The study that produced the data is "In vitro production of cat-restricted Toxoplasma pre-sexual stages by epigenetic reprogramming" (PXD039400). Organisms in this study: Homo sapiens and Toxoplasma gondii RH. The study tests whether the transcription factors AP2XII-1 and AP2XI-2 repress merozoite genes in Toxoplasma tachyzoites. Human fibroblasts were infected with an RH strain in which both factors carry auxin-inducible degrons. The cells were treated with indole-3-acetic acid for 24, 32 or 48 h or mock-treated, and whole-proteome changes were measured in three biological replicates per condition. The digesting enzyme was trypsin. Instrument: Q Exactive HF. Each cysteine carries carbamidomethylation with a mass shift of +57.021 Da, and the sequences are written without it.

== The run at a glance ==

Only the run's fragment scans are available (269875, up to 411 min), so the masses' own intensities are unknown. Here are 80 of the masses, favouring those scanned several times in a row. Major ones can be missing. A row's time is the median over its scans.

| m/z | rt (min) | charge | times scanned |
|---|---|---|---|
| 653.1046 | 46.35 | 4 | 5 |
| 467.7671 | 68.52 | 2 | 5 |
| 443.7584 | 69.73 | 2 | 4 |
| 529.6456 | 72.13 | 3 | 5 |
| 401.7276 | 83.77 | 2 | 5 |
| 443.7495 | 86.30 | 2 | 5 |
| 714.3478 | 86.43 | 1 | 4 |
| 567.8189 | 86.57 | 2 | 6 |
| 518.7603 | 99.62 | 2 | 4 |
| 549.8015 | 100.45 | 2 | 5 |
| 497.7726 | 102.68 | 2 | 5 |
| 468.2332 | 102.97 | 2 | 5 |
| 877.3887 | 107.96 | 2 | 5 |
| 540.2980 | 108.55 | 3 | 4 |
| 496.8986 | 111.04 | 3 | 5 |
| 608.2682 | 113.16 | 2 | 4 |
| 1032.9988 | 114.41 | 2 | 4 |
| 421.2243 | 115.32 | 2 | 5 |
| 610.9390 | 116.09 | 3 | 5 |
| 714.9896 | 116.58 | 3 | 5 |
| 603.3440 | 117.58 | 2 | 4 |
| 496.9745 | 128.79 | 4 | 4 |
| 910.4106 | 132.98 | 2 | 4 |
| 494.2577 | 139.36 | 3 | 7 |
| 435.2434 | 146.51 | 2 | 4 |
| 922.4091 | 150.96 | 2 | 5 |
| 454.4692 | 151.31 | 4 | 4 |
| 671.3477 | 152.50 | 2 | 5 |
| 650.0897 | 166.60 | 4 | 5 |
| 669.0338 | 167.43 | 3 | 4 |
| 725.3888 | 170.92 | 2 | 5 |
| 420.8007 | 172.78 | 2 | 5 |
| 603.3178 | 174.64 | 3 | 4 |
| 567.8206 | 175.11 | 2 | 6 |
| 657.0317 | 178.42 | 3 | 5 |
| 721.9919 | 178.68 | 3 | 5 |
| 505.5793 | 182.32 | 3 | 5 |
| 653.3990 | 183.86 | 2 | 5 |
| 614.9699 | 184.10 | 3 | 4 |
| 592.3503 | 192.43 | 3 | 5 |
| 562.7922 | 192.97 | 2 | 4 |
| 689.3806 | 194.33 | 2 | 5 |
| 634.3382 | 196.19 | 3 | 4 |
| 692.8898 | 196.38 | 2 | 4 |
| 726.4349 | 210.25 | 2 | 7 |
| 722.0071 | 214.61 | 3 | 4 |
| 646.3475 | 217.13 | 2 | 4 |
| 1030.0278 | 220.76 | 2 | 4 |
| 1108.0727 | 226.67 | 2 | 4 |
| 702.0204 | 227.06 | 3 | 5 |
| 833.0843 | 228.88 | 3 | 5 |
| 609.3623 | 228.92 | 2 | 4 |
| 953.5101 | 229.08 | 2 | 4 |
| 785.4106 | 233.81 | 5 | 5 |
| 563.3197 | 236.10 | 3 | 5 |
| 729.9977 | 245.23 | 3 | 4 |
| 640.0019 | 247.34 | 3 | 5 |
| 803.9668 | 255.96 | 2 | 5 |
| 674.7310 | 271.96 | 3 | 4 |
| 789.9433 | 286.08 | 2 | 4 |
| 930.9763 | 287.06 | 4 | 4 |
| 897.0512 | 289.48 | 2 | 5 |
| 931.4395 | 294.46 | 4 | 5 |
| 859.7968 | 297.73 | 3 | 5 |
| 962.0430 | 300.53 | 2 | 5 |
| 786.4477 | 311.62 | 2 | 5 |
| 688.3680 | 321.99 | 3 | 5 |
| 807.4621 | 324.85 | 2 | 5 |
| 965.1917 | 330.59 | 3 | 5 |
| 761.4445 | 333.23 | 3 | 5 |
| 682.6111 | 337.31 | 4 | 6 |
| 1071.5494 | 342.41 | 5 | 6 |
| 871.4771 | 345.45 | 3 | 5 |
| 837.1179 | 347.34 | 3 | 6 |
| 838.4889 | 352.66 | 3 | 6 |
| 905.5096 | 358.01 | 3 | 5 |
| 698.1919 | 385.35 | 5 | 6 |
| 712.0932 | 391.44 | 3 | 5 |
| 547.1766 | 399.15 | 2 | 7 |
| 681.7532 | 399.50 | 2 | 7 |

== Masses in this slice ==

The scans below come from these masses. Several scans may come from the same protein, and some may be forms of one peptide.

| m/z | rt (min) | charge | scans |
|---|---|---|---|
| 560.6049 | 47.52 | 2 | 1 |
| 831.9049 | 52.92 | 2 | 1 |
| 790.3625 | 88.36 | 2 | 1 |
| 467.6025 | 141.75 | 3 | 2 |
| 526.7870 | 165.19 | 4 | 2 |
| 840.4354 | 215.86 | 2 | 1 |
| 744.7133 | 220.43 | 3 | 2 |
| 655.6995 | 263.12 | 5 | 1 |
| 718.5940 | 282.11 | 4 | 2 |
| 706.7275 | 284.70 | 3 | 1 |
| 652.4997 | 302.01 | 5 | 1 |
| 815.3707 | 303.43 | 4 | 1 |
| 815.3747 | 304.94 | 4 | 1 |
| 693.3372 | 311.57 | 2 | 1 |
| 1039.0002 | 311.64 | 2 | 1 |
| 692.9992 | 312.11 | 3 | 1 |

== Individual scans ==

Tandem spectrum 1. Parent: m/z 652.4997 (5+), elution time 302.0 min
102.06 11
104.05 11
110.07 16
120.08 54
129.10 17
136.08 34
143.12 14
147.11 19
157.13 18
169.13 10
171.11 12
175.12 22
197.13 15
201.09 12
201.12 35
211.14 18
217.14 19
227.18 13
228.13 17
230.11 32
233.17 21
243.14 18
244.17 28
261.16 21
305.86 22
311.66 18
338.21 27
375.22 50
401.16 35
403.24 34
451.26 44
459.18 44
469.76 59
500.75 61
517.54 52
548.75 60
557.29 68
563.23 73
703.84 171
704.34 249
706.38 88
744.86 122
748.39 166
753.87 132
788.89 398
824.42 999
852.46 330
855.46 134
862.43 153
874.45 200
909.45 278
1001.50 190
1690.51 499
Identified fragments:
- y1 +R, 175.12
- y6, 748.39
- y7 +N, 862.43
- y11(2+), 703.84
- y13(2+) +AV, 788.89
- y14(2+) +A, 824.42
- y16(2+) +AV, 909.45
- b2 +TQ, 230.11
- b5 +MAM, 563.23
- y12-NH3(2+), 744.86
- int AV-CO, 143.12
- int AV, 171.11
- int EA, 201.09
- int EL, 243.14
- imm. E, 102.06
- imm. M, 104.05
- imm. H, 110.07
- imm. Y, 136.08
- y11(2+) M+1, 704.34
Match: TQMAMMEMGTEAEAVAAVMYLHNHELHGR
Confidence in the match: 0.90
Source protein: Polypyrimidine track-binding protein, putative (BN1205_084070, B9PTG9, Toxoplasma gondii)

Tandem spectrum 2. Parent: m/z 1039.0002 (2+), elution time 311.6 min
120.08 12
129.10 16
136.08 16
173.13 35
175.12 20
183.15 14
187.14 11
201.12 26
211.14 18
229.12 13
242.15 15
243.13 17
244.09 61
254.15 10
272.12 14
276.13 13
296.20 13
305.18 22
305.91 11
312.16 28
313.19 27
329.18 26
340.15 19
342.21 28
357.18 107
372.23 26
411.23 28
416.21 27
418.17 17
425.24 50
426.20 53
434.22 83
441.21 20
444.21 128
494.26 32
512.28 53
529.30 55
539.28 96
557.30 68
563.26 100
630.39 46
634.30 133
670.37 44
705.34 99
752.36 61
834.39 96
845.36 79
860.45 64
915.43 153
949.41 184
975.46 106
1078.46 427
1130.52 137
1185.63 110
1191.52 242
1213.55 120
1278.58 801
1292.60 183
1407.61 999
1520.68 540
Identified fragments:
- y3 +SAK, 305.18
- y4 +E, 434.22
- y5 +E, 563.26
- y6 +A, 634.30
- y7 +A, 705.34
- y8 +E, 834.39
- y9 +D, 949.41
- y10 +E, 1078.46
- y11 +L, 1191.52
- y12 +S, 1278.58
- y13 +E, 1407.61
- y14 +L, 1520.68
- b2 +SI, 201.12
- b3 +Q, 329.18
- b4 +D, 444.21
- b5 +L, 557.30
- b6 +L, 670.37
- y1-H2O, 129.10
- y4-H2O, 416.21
- b3-NH3, 312.16
- b4-H2O, 426.20
- b5-H2O, 539.28
- a2, 173.13
- a5, 529.30
- int DL, 229.12
- int IQ, 242.15
- int LE, 243.13
- int QD, 244.09
- int EAA, 272.12
- int IQD, 357.18
Match: SIQDLLESLEDEAAEESAK
Confidence in the match: 0.99
Source protein: SNF2 family N-terminal domain containing protein (BN1205_060250, B9Q6I4, Toxoplasma gondii)

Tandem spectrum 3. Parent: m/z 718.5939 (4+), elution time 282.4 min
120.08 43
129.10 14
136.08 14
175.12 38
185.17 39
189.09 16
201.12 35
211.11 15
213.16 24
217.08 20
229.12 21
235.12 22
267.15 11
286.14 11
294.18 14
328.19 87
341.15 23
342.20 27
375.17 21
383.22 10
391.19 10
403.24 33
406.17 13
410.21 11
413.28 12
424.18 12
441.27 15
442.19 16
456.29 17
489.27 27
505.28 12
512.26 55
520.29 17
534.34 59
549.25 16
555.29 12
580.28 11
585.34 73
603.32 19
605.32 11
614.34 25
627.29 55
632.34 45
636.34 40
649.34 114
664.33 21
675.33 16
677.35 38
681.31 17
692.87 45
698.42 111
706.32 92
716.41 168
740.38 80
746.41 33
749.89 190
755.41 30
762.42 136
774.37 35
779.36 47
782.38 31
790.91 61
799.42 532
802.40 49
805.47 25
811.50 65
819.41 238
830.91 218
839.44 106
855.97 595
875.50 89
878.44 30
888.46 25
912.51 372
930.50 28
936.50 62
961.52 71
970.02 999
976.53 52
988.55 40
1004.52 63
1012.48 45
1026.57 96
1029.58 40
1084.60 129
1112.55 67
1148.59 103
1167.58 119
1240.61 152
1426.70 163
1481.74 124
Identified fragments:
- y1 +R, 175.12
- y3 +AH, 383.22
- y4 +E, 512.26
- y5 +D, 627.29
- y6 +L, 740.38
- y7 +V, 839.44
- y9 +CI, 1112.55
- y10 +Q, 1240.61
- y11 +W, 1426.70
- y12(2+) +H, 782.38
- y13(2+) +P, 830.91
- b2 +SE, 217.08
- y14-H2O(2+), 878.44
- a2, 189.09
- imm. F, 120.08
Match: SEEEFFVETIPHWQCIVLDEAHR
Confidence in the match: 0.99
Source protein: SNF2 family N-terminal domain containing protein (BN1205_060250, B9Q6I4, Toxoplasma gondii)

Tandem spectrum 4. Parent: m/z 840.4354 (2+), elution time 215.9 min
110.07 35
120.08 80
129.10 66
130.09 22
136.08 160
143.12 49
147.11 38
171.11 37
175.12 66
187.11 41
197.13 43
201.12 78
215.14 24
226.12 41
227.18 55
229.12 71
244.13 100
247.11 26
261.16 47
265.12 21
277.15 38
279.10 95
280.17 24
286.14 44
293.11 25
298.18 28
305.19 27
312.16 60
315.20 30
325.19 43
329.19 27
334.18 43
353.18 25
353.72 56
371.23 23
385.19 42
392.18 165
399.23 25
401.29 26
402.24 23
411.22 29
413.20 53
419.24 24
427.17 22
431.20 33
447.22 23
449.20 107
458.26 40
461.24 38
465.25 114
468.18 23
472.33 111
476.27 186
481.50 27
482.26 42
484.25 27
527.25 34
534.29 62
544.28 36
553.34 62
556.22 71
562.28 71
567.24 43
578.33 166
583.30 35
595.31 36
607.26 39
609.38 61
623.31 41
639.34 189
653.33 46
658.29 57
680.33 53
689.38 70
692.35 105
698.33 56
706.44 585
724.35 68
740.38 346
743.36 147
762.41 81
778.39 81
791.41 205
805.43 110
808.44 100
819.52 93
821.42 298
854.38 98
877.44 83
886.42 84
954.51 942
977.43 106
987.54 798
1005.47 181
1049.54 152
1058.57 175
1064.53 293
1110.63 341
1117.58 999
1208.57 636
Identified fragments:
- y1 +K, 147.11
- y4 +ETV, 476.27
- y5 +Y, 639.34
- y6 +T, 740.38
- y8 +IT, 954.51
- y9 +Y, 1117.58
- b2 +GL, 171.11
- b3 +Y, 334.18
- b4 +D, 449.20
- b5 +L, 562.28
- y1-H2O, 129.10
- y1-NH3, 130.09
- y4-H2O, 458.26
- b5-H2O, 544.28
- a2, 143.12
- a5, 534.29
- int LYD, 392.18
- imm. Y, 136.08
Match: GLYDLYITTYETVK with an M+1 precursor
Confidence in the match: 0.99
Source protein: SNF2 family N-terminal domain containing protein (BN1205_060250, B9Q6I4, Toxoplasma gondii)

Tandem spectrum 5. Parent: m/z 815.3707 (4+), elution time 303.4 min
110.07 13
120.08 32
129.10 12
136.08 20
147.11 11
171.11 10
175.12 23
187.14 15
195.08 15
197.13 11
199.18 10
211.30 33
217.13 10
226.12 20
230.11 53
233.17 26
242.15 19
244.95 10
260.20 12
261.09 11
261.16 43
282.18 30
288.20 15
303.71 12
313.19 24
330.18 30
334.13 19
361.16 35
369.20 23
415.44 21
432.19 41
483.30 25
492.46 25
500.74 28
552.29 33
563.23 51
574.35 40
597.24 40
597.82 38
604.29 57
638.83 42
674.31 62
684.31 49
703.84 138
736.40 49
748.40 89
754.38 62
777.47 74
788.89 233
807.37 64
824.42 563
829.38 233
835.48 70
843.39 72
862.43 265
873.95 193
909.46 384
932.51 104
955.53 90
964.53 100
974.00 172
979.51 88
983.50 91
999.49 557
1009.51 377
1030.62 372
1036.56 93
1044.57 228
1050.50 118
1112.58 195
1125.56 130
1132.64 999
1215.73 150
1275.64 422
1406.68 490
Same neutral mass as scan 1, in a different charge state. Shared peaks include that scan's b5, y1, y6, y7, y11(2+), y13(2+), y14(2+) and y16(2+).
Identified fragments:
- y1 +R, 175.12
- y3 +HG, 369.20
- y6 +HEL, 748.40
- y7 +N, 862.43
- y8 +H, 999.49
- y9 +L, 1112.58
- y10 +Y, 1275.64
- y11 +M, 1406.68
- y11(2+), 703.84
- y13(2+) +AV, 788.89
- y14(2+) +A, 824.42
- y15(2+) +V, 873.95
- y16(2+) +A, 909.46
- y17(2+) +E, 974.00
- y18(2+) +A, 1009.51
- b2 +TQ, 230.11
- b3 +M, 361.16
- b4 +A, 432.19
- b5 +M, 563.23
- int AV, 171.11
- int AVA, 242.15
- int ME, 261.09
- int AVAA, 313.19
- int MAM, 334.13
- imm. H, 110.07
- imm. Y, 136.08
Match: TQMAMMEMGTEAEAVAAVMYLHNHELHGR
Confidence in the match: 0.99
Source protein: Polypyrimidine track-binding protein, putative (BN1205_084070, B9PTG9, Toxoplasma gondii)

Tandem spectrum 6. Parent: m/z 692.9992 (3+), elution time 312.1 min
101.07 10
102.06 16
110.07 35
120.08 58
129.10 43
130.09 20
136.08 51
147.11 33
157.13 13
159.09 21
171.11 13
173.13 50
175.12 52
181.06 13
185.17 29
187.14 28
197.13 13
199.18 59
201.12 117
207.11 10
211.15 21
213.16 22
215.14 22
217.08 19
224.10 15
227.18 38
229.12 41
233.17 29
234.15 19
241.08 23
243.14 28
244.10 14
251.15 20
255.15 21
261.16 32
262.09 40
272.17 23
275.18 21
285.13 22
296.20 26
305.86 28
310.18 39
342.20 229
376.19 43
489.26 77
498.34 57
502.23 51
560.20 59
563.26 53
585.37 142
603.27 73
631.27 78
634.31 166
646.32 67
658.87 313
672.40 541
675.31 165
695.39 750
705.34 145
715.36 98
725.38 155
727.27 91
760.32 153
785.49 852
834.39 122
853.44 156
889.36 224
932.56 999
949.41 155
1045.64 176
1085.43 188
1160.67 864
The same neutral mass as scan 2, in a different charge state and at about the same time. Recurring here: that scan's b2, y5, y6, y7, y8 and y9.
Identified fragments:
- y1 +K, 147.11
- y5, 563.26
- y6 +A, 634.31
- y7 +A, 705.34
- y8 +E, 834.39
- y9 +D, 949.41
- b2 +SI, 201.12
- y1-H2O, 129.10
- y1-NH3, 130.09
- y12-NH3(2+), 631.27
- a2, 173.13
- imm. Q, 101.07
- imm. E, 102.06
Match: SIQDLLESLEDEAAEESAK
Confidence in the match: 0.90
Source protein: SNF2 family N-terminal domain containing protein (BN1205_060250, B9Q6I4, Toxoplasma gondii)
Further peaks fit a co-eluting peptide: LLDLFLSSPLLR [z=2] - y1 175.12, b2 227.18, b3 342.20, y4 498.34, y5 585.37, y6 672.40, y7 785.49, y8 932.56, y9 1045.64, y10 1160.67

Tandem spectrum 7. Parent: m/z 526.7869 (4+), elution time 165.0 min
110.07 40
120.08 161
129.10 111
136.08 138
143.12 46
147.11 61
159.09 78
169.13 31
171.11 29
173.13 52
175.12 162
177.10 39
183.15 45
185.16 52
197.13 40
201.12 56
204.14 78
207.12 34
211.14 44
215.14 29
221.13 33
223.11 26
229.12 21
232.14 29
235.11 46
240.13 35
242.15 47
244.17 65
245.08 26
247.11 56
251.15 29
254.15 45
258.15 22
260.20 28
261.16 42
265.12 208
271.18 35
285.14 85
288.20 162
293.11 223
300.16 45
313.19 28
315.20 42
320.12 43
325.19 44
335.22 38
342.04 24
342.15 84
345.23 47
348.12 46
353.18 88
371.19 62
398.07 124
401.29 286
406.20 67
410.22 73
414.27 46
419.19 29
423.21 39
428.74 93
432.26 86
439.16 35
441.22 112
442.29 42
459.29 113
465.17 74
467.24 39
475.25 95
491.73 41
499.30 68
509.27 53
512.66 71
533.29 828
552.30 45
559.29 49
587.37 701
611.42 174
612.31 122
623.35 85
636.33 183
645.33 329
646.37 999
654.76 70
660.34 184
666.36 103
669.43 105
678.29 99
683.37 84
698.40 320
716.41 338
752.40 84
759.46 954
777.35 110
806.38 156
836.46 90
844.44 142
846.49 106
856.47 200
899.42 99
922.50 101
Identified fragments:
- y1 +R, 175.12
- y2 +L, 288.20
- y3 +L, 401.29
- y4 +W, 587.37
- y5 +E, 716.41
- b3 +EGI, 300.16
- b4 +A, 371.19
- b8, 846.49
- b10(2+) +QE, 552.30
- b12(2+) +EG, 645.33
- y2-NH3, 271.18
- y5-H2O, 698.40
- b4-H2O, 353.18
- b12-H2O(2+), 636.33
- int GIA, 242.15
- int PHQEEG, 678.29
- imm. H, 110.07
- imm. W, 159.09
Match: EGIALKPHQEEGVEWLLR
Confidence in the match: 0.99
Source protein: SNF2 family N-terminal domain containing protein (BN1205_060250, B9Q6I4, Toxoplasma gondii)

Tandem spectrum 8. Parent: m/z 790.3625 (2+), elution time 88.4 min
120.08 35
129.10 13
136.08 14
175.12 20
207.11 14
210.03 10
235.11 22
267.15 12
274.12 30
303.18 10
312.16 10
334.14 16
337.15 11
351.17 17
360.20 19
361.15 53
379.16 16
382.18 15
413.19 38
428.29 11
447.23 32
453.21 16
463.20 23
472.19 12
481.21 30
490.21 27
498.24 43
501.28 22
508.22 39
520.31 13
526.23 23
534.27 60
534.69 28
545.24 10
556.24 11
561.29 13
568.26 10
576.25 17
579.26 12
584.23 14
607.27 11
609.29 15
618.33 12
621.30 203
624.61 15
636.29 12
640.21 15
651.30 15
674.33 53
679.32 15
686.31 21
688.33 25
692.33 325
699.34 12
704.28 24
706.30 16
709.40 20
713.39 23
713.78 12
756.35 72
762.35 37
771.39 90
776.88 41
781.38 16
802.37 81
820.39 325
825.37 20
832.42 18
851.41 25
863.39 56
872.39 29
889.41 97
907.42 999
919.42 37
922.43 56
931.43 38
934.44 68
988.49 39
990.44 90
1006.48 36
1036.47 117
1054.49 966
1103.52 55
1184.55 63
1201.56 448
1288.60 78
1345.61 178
Identified fragments:
- y1 +R, 175.12
- y3 +AG, 303.18
- y4 +G, 360.20
- y5 +S, 447.23
- y6 +S, 534.27
- y7 +S, 621.30
- y8 +A, 692.33
- y9 +Q, 820.39
- y10 +S, 907.42
- y11 +F, 1054.49
- y12 +F, 1201.56
- y13 +S, 1288.60
- y14 +G, 1345.61
- b2 +FS, 235.11
- b4 +GS, 379.16
- b5 +F, 526.23
- y8-H2O, 674.33
- y9-H2O, 802.37
- y10-H2O, 889.41
- y11-H2O, 1036.47
- y12-NH3, 1184.55
- y13-NH3(2+), 636.29
- b3-H2O, 274.12
- b4-H2O, 361.15
- b5-H2O, 508.22
- a2, 207.11
- a4, 351.17
- a5, 498.24
- int SFF, 382.18
- imm. F, 120.08
Match: FSGSFFSQASSSGAGR
Confidence in the match: 0.99
Source protein: SNF2 family N-terminal domain containing protein (BN1205_060250, B9Q6I4, Toxoplasma gondii)

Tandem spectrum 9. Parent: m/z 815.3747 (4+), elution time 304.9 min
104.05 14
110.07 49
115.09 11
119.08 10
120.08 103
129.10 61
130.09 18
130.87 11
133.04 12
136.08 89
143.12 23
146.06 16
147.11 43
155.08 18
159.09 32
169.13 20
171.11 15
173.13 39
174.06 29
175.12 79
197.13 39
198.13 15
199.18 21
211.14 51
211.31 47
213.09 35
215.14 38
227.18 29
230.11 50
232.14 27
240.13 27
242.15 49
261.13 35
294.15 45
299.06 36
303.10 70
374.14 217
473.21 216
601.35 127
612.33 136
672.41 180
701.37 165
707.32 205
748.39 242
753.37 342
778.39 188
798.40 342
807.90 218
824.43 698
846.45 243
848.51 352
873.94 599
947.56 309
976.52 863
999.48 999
The same neutral mass as scan 1, in a different charge state, but 3 min later. Recurring here: that scan's b2, y1, y6 and y14(2+).
Identified fragments:
- y1 +R, 175.12
- y2 +G, 232.14
- y6, 748.39
- y8 +HN, 999.48
- y12(2+), 753.37
- y14(2+) +AA, 824.43
- y15(2+) +V, 873.94
- b2 +TQ, 230.11
- b2-NH3, 213.09
- int AV-CO, 143.12
- int AV, 171.11
- int AVA, 242.15
- imm. M, 104.05
- imm. H, 110.07
- imm. Y, 136.08
Match: TQMAMMEMGTEAEAVAAVMYLHNHELHGR
Confidence in the match: 0.90
Source protein: Polypyrimidine track-binding protein, putative (BN1205_084070, B9PTG9, Toxoplasma gondii)

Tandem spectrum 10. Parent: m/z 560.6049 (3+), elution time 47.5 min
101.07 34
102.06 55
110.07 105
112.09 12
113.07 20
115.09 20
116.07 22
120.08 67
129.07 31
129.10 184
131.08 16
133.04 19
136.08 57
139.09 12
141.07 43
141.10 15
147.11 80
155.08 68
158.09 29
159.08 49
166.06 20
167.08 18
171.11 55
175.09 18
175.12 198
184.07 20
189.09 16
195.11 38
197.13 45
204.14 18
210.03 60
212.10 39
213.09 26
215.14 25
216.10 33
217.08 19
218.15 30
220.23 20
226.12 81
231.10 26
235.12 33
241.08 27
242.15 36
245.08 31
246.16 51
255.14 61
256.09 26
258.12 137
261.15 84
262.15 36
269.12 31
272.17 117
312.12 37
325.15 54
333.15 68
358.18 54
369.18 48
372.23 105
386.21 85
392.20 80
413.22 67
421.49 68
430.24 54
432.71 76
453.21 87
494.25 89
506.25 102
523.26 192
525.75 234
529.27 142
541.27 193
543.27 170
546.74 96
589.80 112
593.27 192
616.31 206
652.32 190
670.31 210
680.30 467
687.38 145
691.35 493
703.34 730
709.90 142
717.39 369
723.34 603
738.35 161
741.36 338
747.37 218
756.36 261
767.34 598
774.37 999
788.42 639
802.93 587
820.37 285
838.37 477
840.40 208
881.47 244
Identified fragments:
- y1 +R, 175.12
- y2 +P, 272.17
- y5 +SSM[+15.9949], 593.27
- y6 +S, 680.30
- y7 +S, 767.34
- y8 +A, 838.37
- b6, 541.27
- b7 +E, 670.31
- b8 +A, 741.36
- y1-NH3, 158.09
- y2-NH3, 255.14
- y5-CH4SO, 529.27
- y6-CH4SO, 616.31
- y7-CH4SO, 703.34
- y8-CH4SO, 774.37
- y8-H2O, 820.37
- b4-NH3, 325.15
- b5-NH3, 453.21
- b6-H2O, 523.26
- b8-H2O, 723.34
- a1, 101.07
- int AVA, 242.15
- imm. E, 102.06
- imm. R-NH3, 112.09
Match: QAAAQAEAVASSSSM[+15.9949]PR with an M+2 precursor
Confidence in the match: 0.99
Source protein: SNF2 family N-terminal domain containing protein (BN1205_060250, B9Q6I4, Toxoplasma gondii)

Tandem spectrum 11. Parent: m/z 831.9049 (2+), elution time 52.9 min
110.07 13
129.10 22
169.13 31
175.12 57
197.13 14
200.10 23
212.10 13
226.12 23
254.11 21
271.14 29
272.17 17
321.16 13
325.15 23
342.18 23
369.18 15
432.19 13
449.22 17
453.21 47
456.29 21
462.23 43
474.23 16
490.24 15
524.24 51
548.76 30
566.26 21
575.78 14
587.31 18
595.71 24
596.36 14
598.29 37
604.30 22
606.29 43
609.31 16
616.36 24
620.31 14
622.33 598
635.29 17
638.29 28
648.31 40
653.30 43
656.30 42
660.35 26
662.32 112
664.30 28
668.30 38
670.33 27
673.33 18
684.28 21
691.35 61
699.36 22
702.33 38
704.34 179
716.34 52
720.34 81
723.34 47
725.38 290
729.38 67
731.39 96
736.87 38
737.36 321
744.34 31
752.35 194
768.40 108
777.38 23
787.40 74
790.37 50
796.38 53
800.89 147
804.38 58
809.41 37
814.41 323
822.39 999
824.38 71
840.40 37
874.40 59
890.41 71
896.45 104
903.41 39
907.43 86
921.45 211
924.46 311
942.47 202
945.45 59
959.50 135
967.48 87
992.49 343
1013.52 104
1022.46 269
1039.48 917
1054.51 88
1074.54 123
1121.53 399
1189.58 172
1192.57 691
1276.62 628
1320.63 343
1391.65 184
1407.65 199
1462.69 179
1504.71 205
Identified fragments:
- y1 +R, 175.12
- y2 +P, 272.17
- y4 +SM, 490.24
- y6 +SS, 664.30
- y8 +AS, 822.39
- y9 +V, 921.45
- y10 +A, 992.49
- y11 +E, 1121.53
- y12 +A, 1192.57
- y13 +Q, 1320.63
- y14 +A, 1391.65
- y15 +A, 1462.69
- b2 +QA, 200.10
- b3 +A, 271.14
- b4 +A, 342.18
- y8-H2O, 804.38
- b3-NH3, 254.11
- b4-NH3, 325.15
- b5-NH3, 453.21
- b6-NH3, 524.24
- b8-H2O, 723.34
Match: QAAAQAEAVASSSSMPR with an M+1 precursor
Confidence in the match: 0.99
Source protein: SNF2 family N-terminal domain containing protein (BN1205_060250, B9Q6I4, Toxoplasma gondii)

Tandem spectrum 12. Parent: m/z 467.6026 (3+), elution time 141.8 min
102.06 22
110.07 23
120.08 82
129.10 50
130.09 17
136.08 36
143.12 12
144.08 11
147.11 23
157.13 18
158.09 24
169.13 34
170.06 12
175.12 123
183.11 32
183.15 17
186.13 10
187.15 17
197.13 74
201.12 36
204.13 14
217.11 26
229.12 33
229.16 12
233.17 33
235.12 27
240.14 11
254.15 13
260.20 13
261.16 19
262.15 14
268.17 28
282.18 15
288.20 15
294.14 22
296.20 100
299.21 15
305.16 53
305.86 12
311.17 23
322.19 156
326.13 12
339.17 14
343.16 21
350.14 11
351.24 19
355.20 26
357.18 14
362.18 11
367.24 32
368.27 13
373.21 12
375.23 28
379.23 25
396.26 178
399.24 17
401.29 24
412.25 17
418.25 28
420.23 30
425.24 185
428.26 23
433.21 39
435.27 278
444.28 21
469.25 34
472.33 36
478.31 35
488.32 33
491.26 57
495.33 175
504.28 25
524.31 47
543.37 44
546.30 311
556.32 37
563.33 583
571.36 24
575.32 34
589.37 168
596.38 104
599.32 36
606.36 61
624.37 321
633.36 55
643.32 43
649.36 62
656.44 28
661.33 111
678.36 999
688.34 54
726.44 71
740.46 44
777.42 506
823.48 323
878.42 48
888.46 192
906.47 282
Identified fragments:
- y1 +R, 175.12
- y2 +F, 322.19
- y3 +L, 435.27
- y4 +Q, 563.33
- y5 +D, 678.36
- y6 +V, 777.42
- y7 +E, 906.47
- b4, 396.26
- b5 +V, 495.33
- b6 +E, 624.37
- y1-NH3, 158.09
- y2-NH3, 305.16
- y3-NH3, 418.25
- y4-NH3, 546.30
- y5-NH3, 661.33
- y7-H2O, 888.46
- b2-NH3, 183.11
- b4-NH3, 379.23
- b5-NH3, 478.31
- b6-H2O, 606.36
- a4, 368.27
- a6, 596.38
- int PV-CO, 169.13
- int PV, 197.13
- int VE-CO, 201.12
- int VE, 229.12
- int LF-CO, 233.17
- int LF, 261.16
- int APV, 268.17
- int PVV, 296.20
- int VDQ, 343.16
- int DQL, 357.18
- int APVV, 367.24
- int PVVE, 425.24
- int PVVEV, 524.31
- imm. E, 102.06
- imm. F, 120.08
Match: KAPVVEVDQLFR
Confidence in the match: 0.99
Source protein: SNF2 family N-terminal domain containing protein (BN1205_060250, B9Q6I4, Toxoplasma gondii)

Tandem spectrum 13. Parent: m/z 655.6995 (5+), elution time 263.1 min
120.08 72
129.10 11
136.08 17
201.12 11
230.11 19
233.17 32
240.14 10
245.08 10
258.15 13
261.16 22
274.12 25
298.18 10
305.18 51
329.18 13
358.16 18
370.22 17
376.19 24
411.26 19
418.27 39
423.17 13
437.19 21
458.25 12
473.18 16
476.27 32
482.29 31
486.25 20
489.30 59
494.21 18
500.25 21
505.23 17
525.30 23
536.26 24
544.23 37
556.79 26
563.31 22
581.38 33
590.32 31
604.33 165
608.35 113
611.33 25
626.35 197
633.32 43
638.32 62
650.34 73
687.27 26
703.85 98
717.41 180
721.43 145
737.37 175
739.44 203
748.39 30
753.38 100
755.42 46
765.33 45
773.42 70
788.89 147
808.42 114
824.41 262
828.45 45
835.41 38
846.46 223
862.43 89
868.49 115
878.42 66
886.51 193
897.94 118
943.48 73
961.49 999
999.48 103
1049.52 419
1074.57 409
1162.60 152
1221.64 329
Identified fragments:
- y4, 482.29
- y5 +E, 611.33
- y6 +H, 748.39
- y7 +N, 862.43
- y8 +H, 999.48
- y8(2+), 500.25
- y9(2+) +L, 556.79
- y10(2+) +Y, 638.32
- y11(2+) +M, 703.85
- y12(2+) +V, 753.38
- y13(2+) +A, 788.89
- y14(2+) +A, 824.41
- b2 +TQ, 230.11
- imm. Y, 136.08
Match: TQM[+15.9949]AMMEMGTEAEAVAAVMYLHNHELHGR
Confidence in the match: 0.30
Alternatives: TQMAMM[+15.9949]EMGTEAEAVAAVMYLHNHELHGR, probability 0.20; TQMAM[+15.9949]MEMGTEAEAVAAVMYLHNHELHGR, probability 0.20; TQMAMMEM[+15.9949]GTEAEAVAAVMYLHNHELHGR, probability 0.15
The doubt is over which residue is modified.
Source protein: Polypyrimidine track-binding protein, putative (BN1205_084070, B9PTG9, Toxoplasma gondii)

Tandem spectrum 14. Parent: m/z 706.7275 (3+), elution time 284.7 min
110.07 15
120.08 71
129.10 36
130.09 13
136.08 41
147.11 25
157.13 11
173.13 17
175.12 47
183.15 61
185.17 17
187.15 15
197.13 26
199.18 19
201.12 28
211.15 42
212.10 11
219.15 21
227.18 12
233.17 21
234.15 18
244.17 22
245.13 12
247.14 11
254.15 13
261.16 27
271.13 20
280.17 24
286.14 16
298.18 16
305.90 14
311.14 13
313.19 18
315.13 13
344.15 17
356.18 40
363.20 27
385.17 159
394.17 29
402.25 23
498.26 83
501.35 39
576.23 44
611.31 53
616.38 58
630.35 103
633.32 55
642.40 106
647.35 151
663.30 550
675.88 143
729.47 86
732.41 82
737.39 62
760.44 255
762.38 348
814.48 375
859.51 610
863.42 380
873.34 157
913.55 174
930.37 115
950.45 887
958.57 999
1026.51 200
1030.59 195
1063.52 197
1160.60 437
Identified fragments:
- y1 +R, 175.12
- y5, 663.30
- y6 +V, 762.38
- y7 +T, 863.42
- y8 +S, 950.45
- y9 +L, 1063.52
- y10 +P, 1160.60
- b6, 647.35
- b7 +I, 760.44
- b8 +V, 859.51
- b9 +V, 958.57
- int LS-CO, 173.13
- int PL-CO, 183.15
- int VP, 197.13
- int LI-CO, 199.18
- int LS, 201.12
- int PL, 211.15
- int LI, 227.18
- int PLS-H2O, 280.17
- int PLS, 298.18
- imm. H, 110.07
Match: LEGPHLIVVPLSTVGNWMR
Confidence in the match: 0.99
Source protein: SNF2 family N-terminal domain containing protein (BN1205_060250, B9Q6I4, Toxoplasma gondii)

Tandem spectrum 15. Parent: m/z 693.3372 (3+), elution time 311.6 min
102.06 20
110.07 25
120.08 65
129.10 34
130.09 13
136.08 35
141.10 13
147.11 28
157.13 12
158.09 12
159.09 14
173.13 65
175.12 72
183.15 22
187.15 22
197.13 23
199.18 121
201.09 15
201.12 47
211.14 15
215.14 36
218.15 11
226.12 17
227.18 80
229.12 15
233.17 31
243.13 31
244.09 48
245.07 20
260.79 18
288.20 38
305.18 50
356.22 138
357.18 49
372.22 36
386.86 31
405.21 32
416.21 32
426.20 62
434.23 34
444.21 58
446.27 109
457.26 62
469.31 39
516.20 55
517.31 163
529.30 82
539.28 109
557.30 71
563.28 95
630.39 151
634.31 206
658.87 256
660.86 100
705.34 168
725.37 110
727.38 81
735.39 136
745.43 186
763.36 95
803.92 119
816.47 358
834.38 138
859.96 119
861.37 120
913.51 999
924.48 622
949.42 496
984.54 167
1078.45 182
Identified fragments:
- y1 +K, 147.11
- y2 +A, 218.15
- y3 +S, 305.18
- y4 +E, 434.23
- y5 +E, 563.28
- y6 +A, 634.31
- y7 +A, 705.34
- y8 +E, 834.38
- y9 +D, 949.42
- y10 +E, 1078.45
- b2 +SI, 201.12
- b4 +QD, 444.21
- b5 +L, 557.30
- y1-H2O, 129.10
- y1-NH3, 130.09
- y4-H2O, 416.21
- b4-H2O, 426.20
- b5-H2O, 539.28
- a2, 173.13
- int LLE, 356.22
- int IQD, 357.18
- imm. E, 102.06
Match: SIQDLLESLEDEAAEESAK with an M+1 precursor
Confidence in the match: 0.99
Source protein: SNF2 family N-terminal domain containing protein (BN1205_060250, B9Q6I4, Toxoplasma gondii)

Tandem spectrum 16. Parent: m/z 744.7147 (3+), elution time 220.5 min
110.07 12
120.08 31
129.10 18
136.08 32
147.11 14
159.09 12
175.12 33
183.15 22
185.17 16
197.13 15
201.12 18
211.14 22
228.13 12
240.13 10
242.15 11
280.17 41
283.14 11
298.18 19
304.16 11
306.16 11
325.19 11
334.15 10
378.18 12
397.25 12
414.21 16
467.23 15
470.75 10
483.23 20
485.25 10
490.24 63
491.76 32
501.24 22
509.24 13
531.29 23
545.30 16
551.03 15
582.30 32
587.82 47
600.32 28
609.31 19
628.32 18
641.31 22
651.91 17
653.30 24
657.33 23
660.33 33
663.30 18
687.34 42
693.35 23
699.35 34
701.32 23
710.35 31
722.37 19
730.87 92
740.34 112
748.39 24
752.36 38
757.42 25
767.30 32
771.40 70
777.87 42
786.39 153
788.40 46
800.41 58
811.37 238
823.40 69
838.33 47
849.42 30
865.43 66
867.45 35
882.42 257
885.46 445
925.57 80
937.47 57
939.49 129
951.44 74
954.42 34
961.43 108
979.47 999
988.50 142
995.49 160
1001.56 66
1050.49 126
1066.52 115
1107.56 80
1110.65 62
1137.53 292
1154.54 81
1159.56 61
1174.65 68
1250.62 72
Identified fragments:
- y1 +R, 175.12
- y2 +E, 304.16
- y3 +Y, 467.23
- y4 +W, 653.30
- y5 +S, 740.34
- y6 +A, 811.37
- y7 +A, 882.42
- y8 +P, 979.47
- y8(2+), 490.24
- y9 +A, 1050.49
- y10 +S, 1137.53
- y11 +L, 1250.62
- b3 +LYH, 414.21
- b4 +S, 501.24
- b5 +V, 600.32
- b6 +W, 786.39
- b7 +V, 885.46
- b8(2+) +P, 491.76
- b4-H2O, 483.23
- b5-H2O, 582.30
- b7-H2O, 867.45
- int PL-CO, 183.15
- int VP, 197.13
- int LS, 201.12
- int PL, 211.14
- int APA, 240.13
- int PLS-H2O, 280.17
- int PLS, 298.18
- imm. H, 110.07
- imm. Y, 136.08
- imm. W, 159.09
Match: LYHSVWVPLSAPAASWYER
Confidence in the match: 0.99
Source protein: SNF2 family N-terminal domain containing protein (BN1205_060250, B9Q6I4, Toxoplasma gondii)

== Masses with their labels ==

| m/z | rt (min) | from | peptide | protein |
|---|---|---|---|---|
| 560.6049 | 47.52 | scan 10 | QAAAQAEAVASSSSM[+15.9949]PR with an M+2 precursor | SNF2 family N-terminal domain containing protein (B9Q6I4) |
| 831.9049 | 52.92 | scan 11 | QAAAQAEAVASSSSMPR with an M+1 precursor | SNF2 family N-terminal domain containing protein (B9Q6I4) |
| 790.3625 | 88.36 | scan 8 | FSGSFFSQASSSGAGR | SNF2 family N-terminal domain containing protein (B9Q6I4) |
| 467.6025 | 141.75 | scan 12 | KAPVVEVDQLFR | SNF2 family N-terminal domain containing protein (B9Q6I4) |
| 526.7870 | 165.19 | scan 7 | EGIALKPHQEEGVEWLLR | SNF2 family N-terminal domain containing protein (B9Q6I4) |
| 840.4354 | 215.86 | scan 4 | GLYDLYITTYETVK with an M+1 precursor | SNF2 family N-terminal domain containing protein (B9Q6I4) |
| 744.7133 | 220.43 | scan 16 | LYHSVWVPLSAPAASWYER | SNF2 family N-terminal domain containing protein (B9Q6I4) |
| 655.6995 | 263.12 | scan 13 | TQM[+15.9949]AMMEMGTEAEAVAAVMYLHNHELHGR (site uncertain) | Polypyrimidine track-binding protein, putative (B9PTG9) |
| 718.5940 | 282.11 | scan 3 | SEEEFFVETIPHWQCIVLDEAHR | SNF2 family N-terminal domain containing protein (B9Q6I4) |
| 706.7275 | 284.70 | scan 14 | LEGPHLIVVPLSTVGNWMR | SNF2 family N-terminal domain containing protein (B9Q6I4) |
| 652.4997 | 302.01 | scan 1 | TQMAMMEMGTEAEAVAAVMYLHNHELHGR | Polypyrimidine track-binding protein, putative (B9PTG9) |
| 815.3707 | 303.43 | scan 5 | TQMAMMEMGTEAEAVAAVMYLHNHELHGR | Polypyrimidine track-binding protein, putative (B9PTG9) |
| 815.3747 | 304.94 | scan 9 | TQMAMMEMGTEAEAVAAVMYLHNHELHGR | Polypyrimidine track-binding protein, putative (B9PTG9) |
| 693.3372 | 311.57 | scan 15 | SIQDLLESLEDEAAEESAK with an M+1 precursor | SNF2 family N-terminal domain containing protein (B9Q6I4) |
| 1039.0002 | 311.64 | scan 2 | SIQDLLESLEDEAAEESAK | SNF2 family N-terminal domain containing protein (B9Q6I4) |
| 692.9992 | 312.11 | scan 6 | SIQDLLESLEDEAAEESAK | SNF2 family N-terminal domain containing protein (B9Q6I4) |

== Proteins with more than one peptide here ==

- Scans 2, 3, 4, 6, 7, 8, 10, 11, 12, 14, 15 and 16: 9 peptides of SNF2 family N-terminal domain containing protein (BN1205_060250, B9Q6I4, Toxoplasma gondii). These scans cover residues 50-66, 85-100, 393-411, 435-452, 485-503, 536-572, 665-676 and 706-724 of its 2556 residues.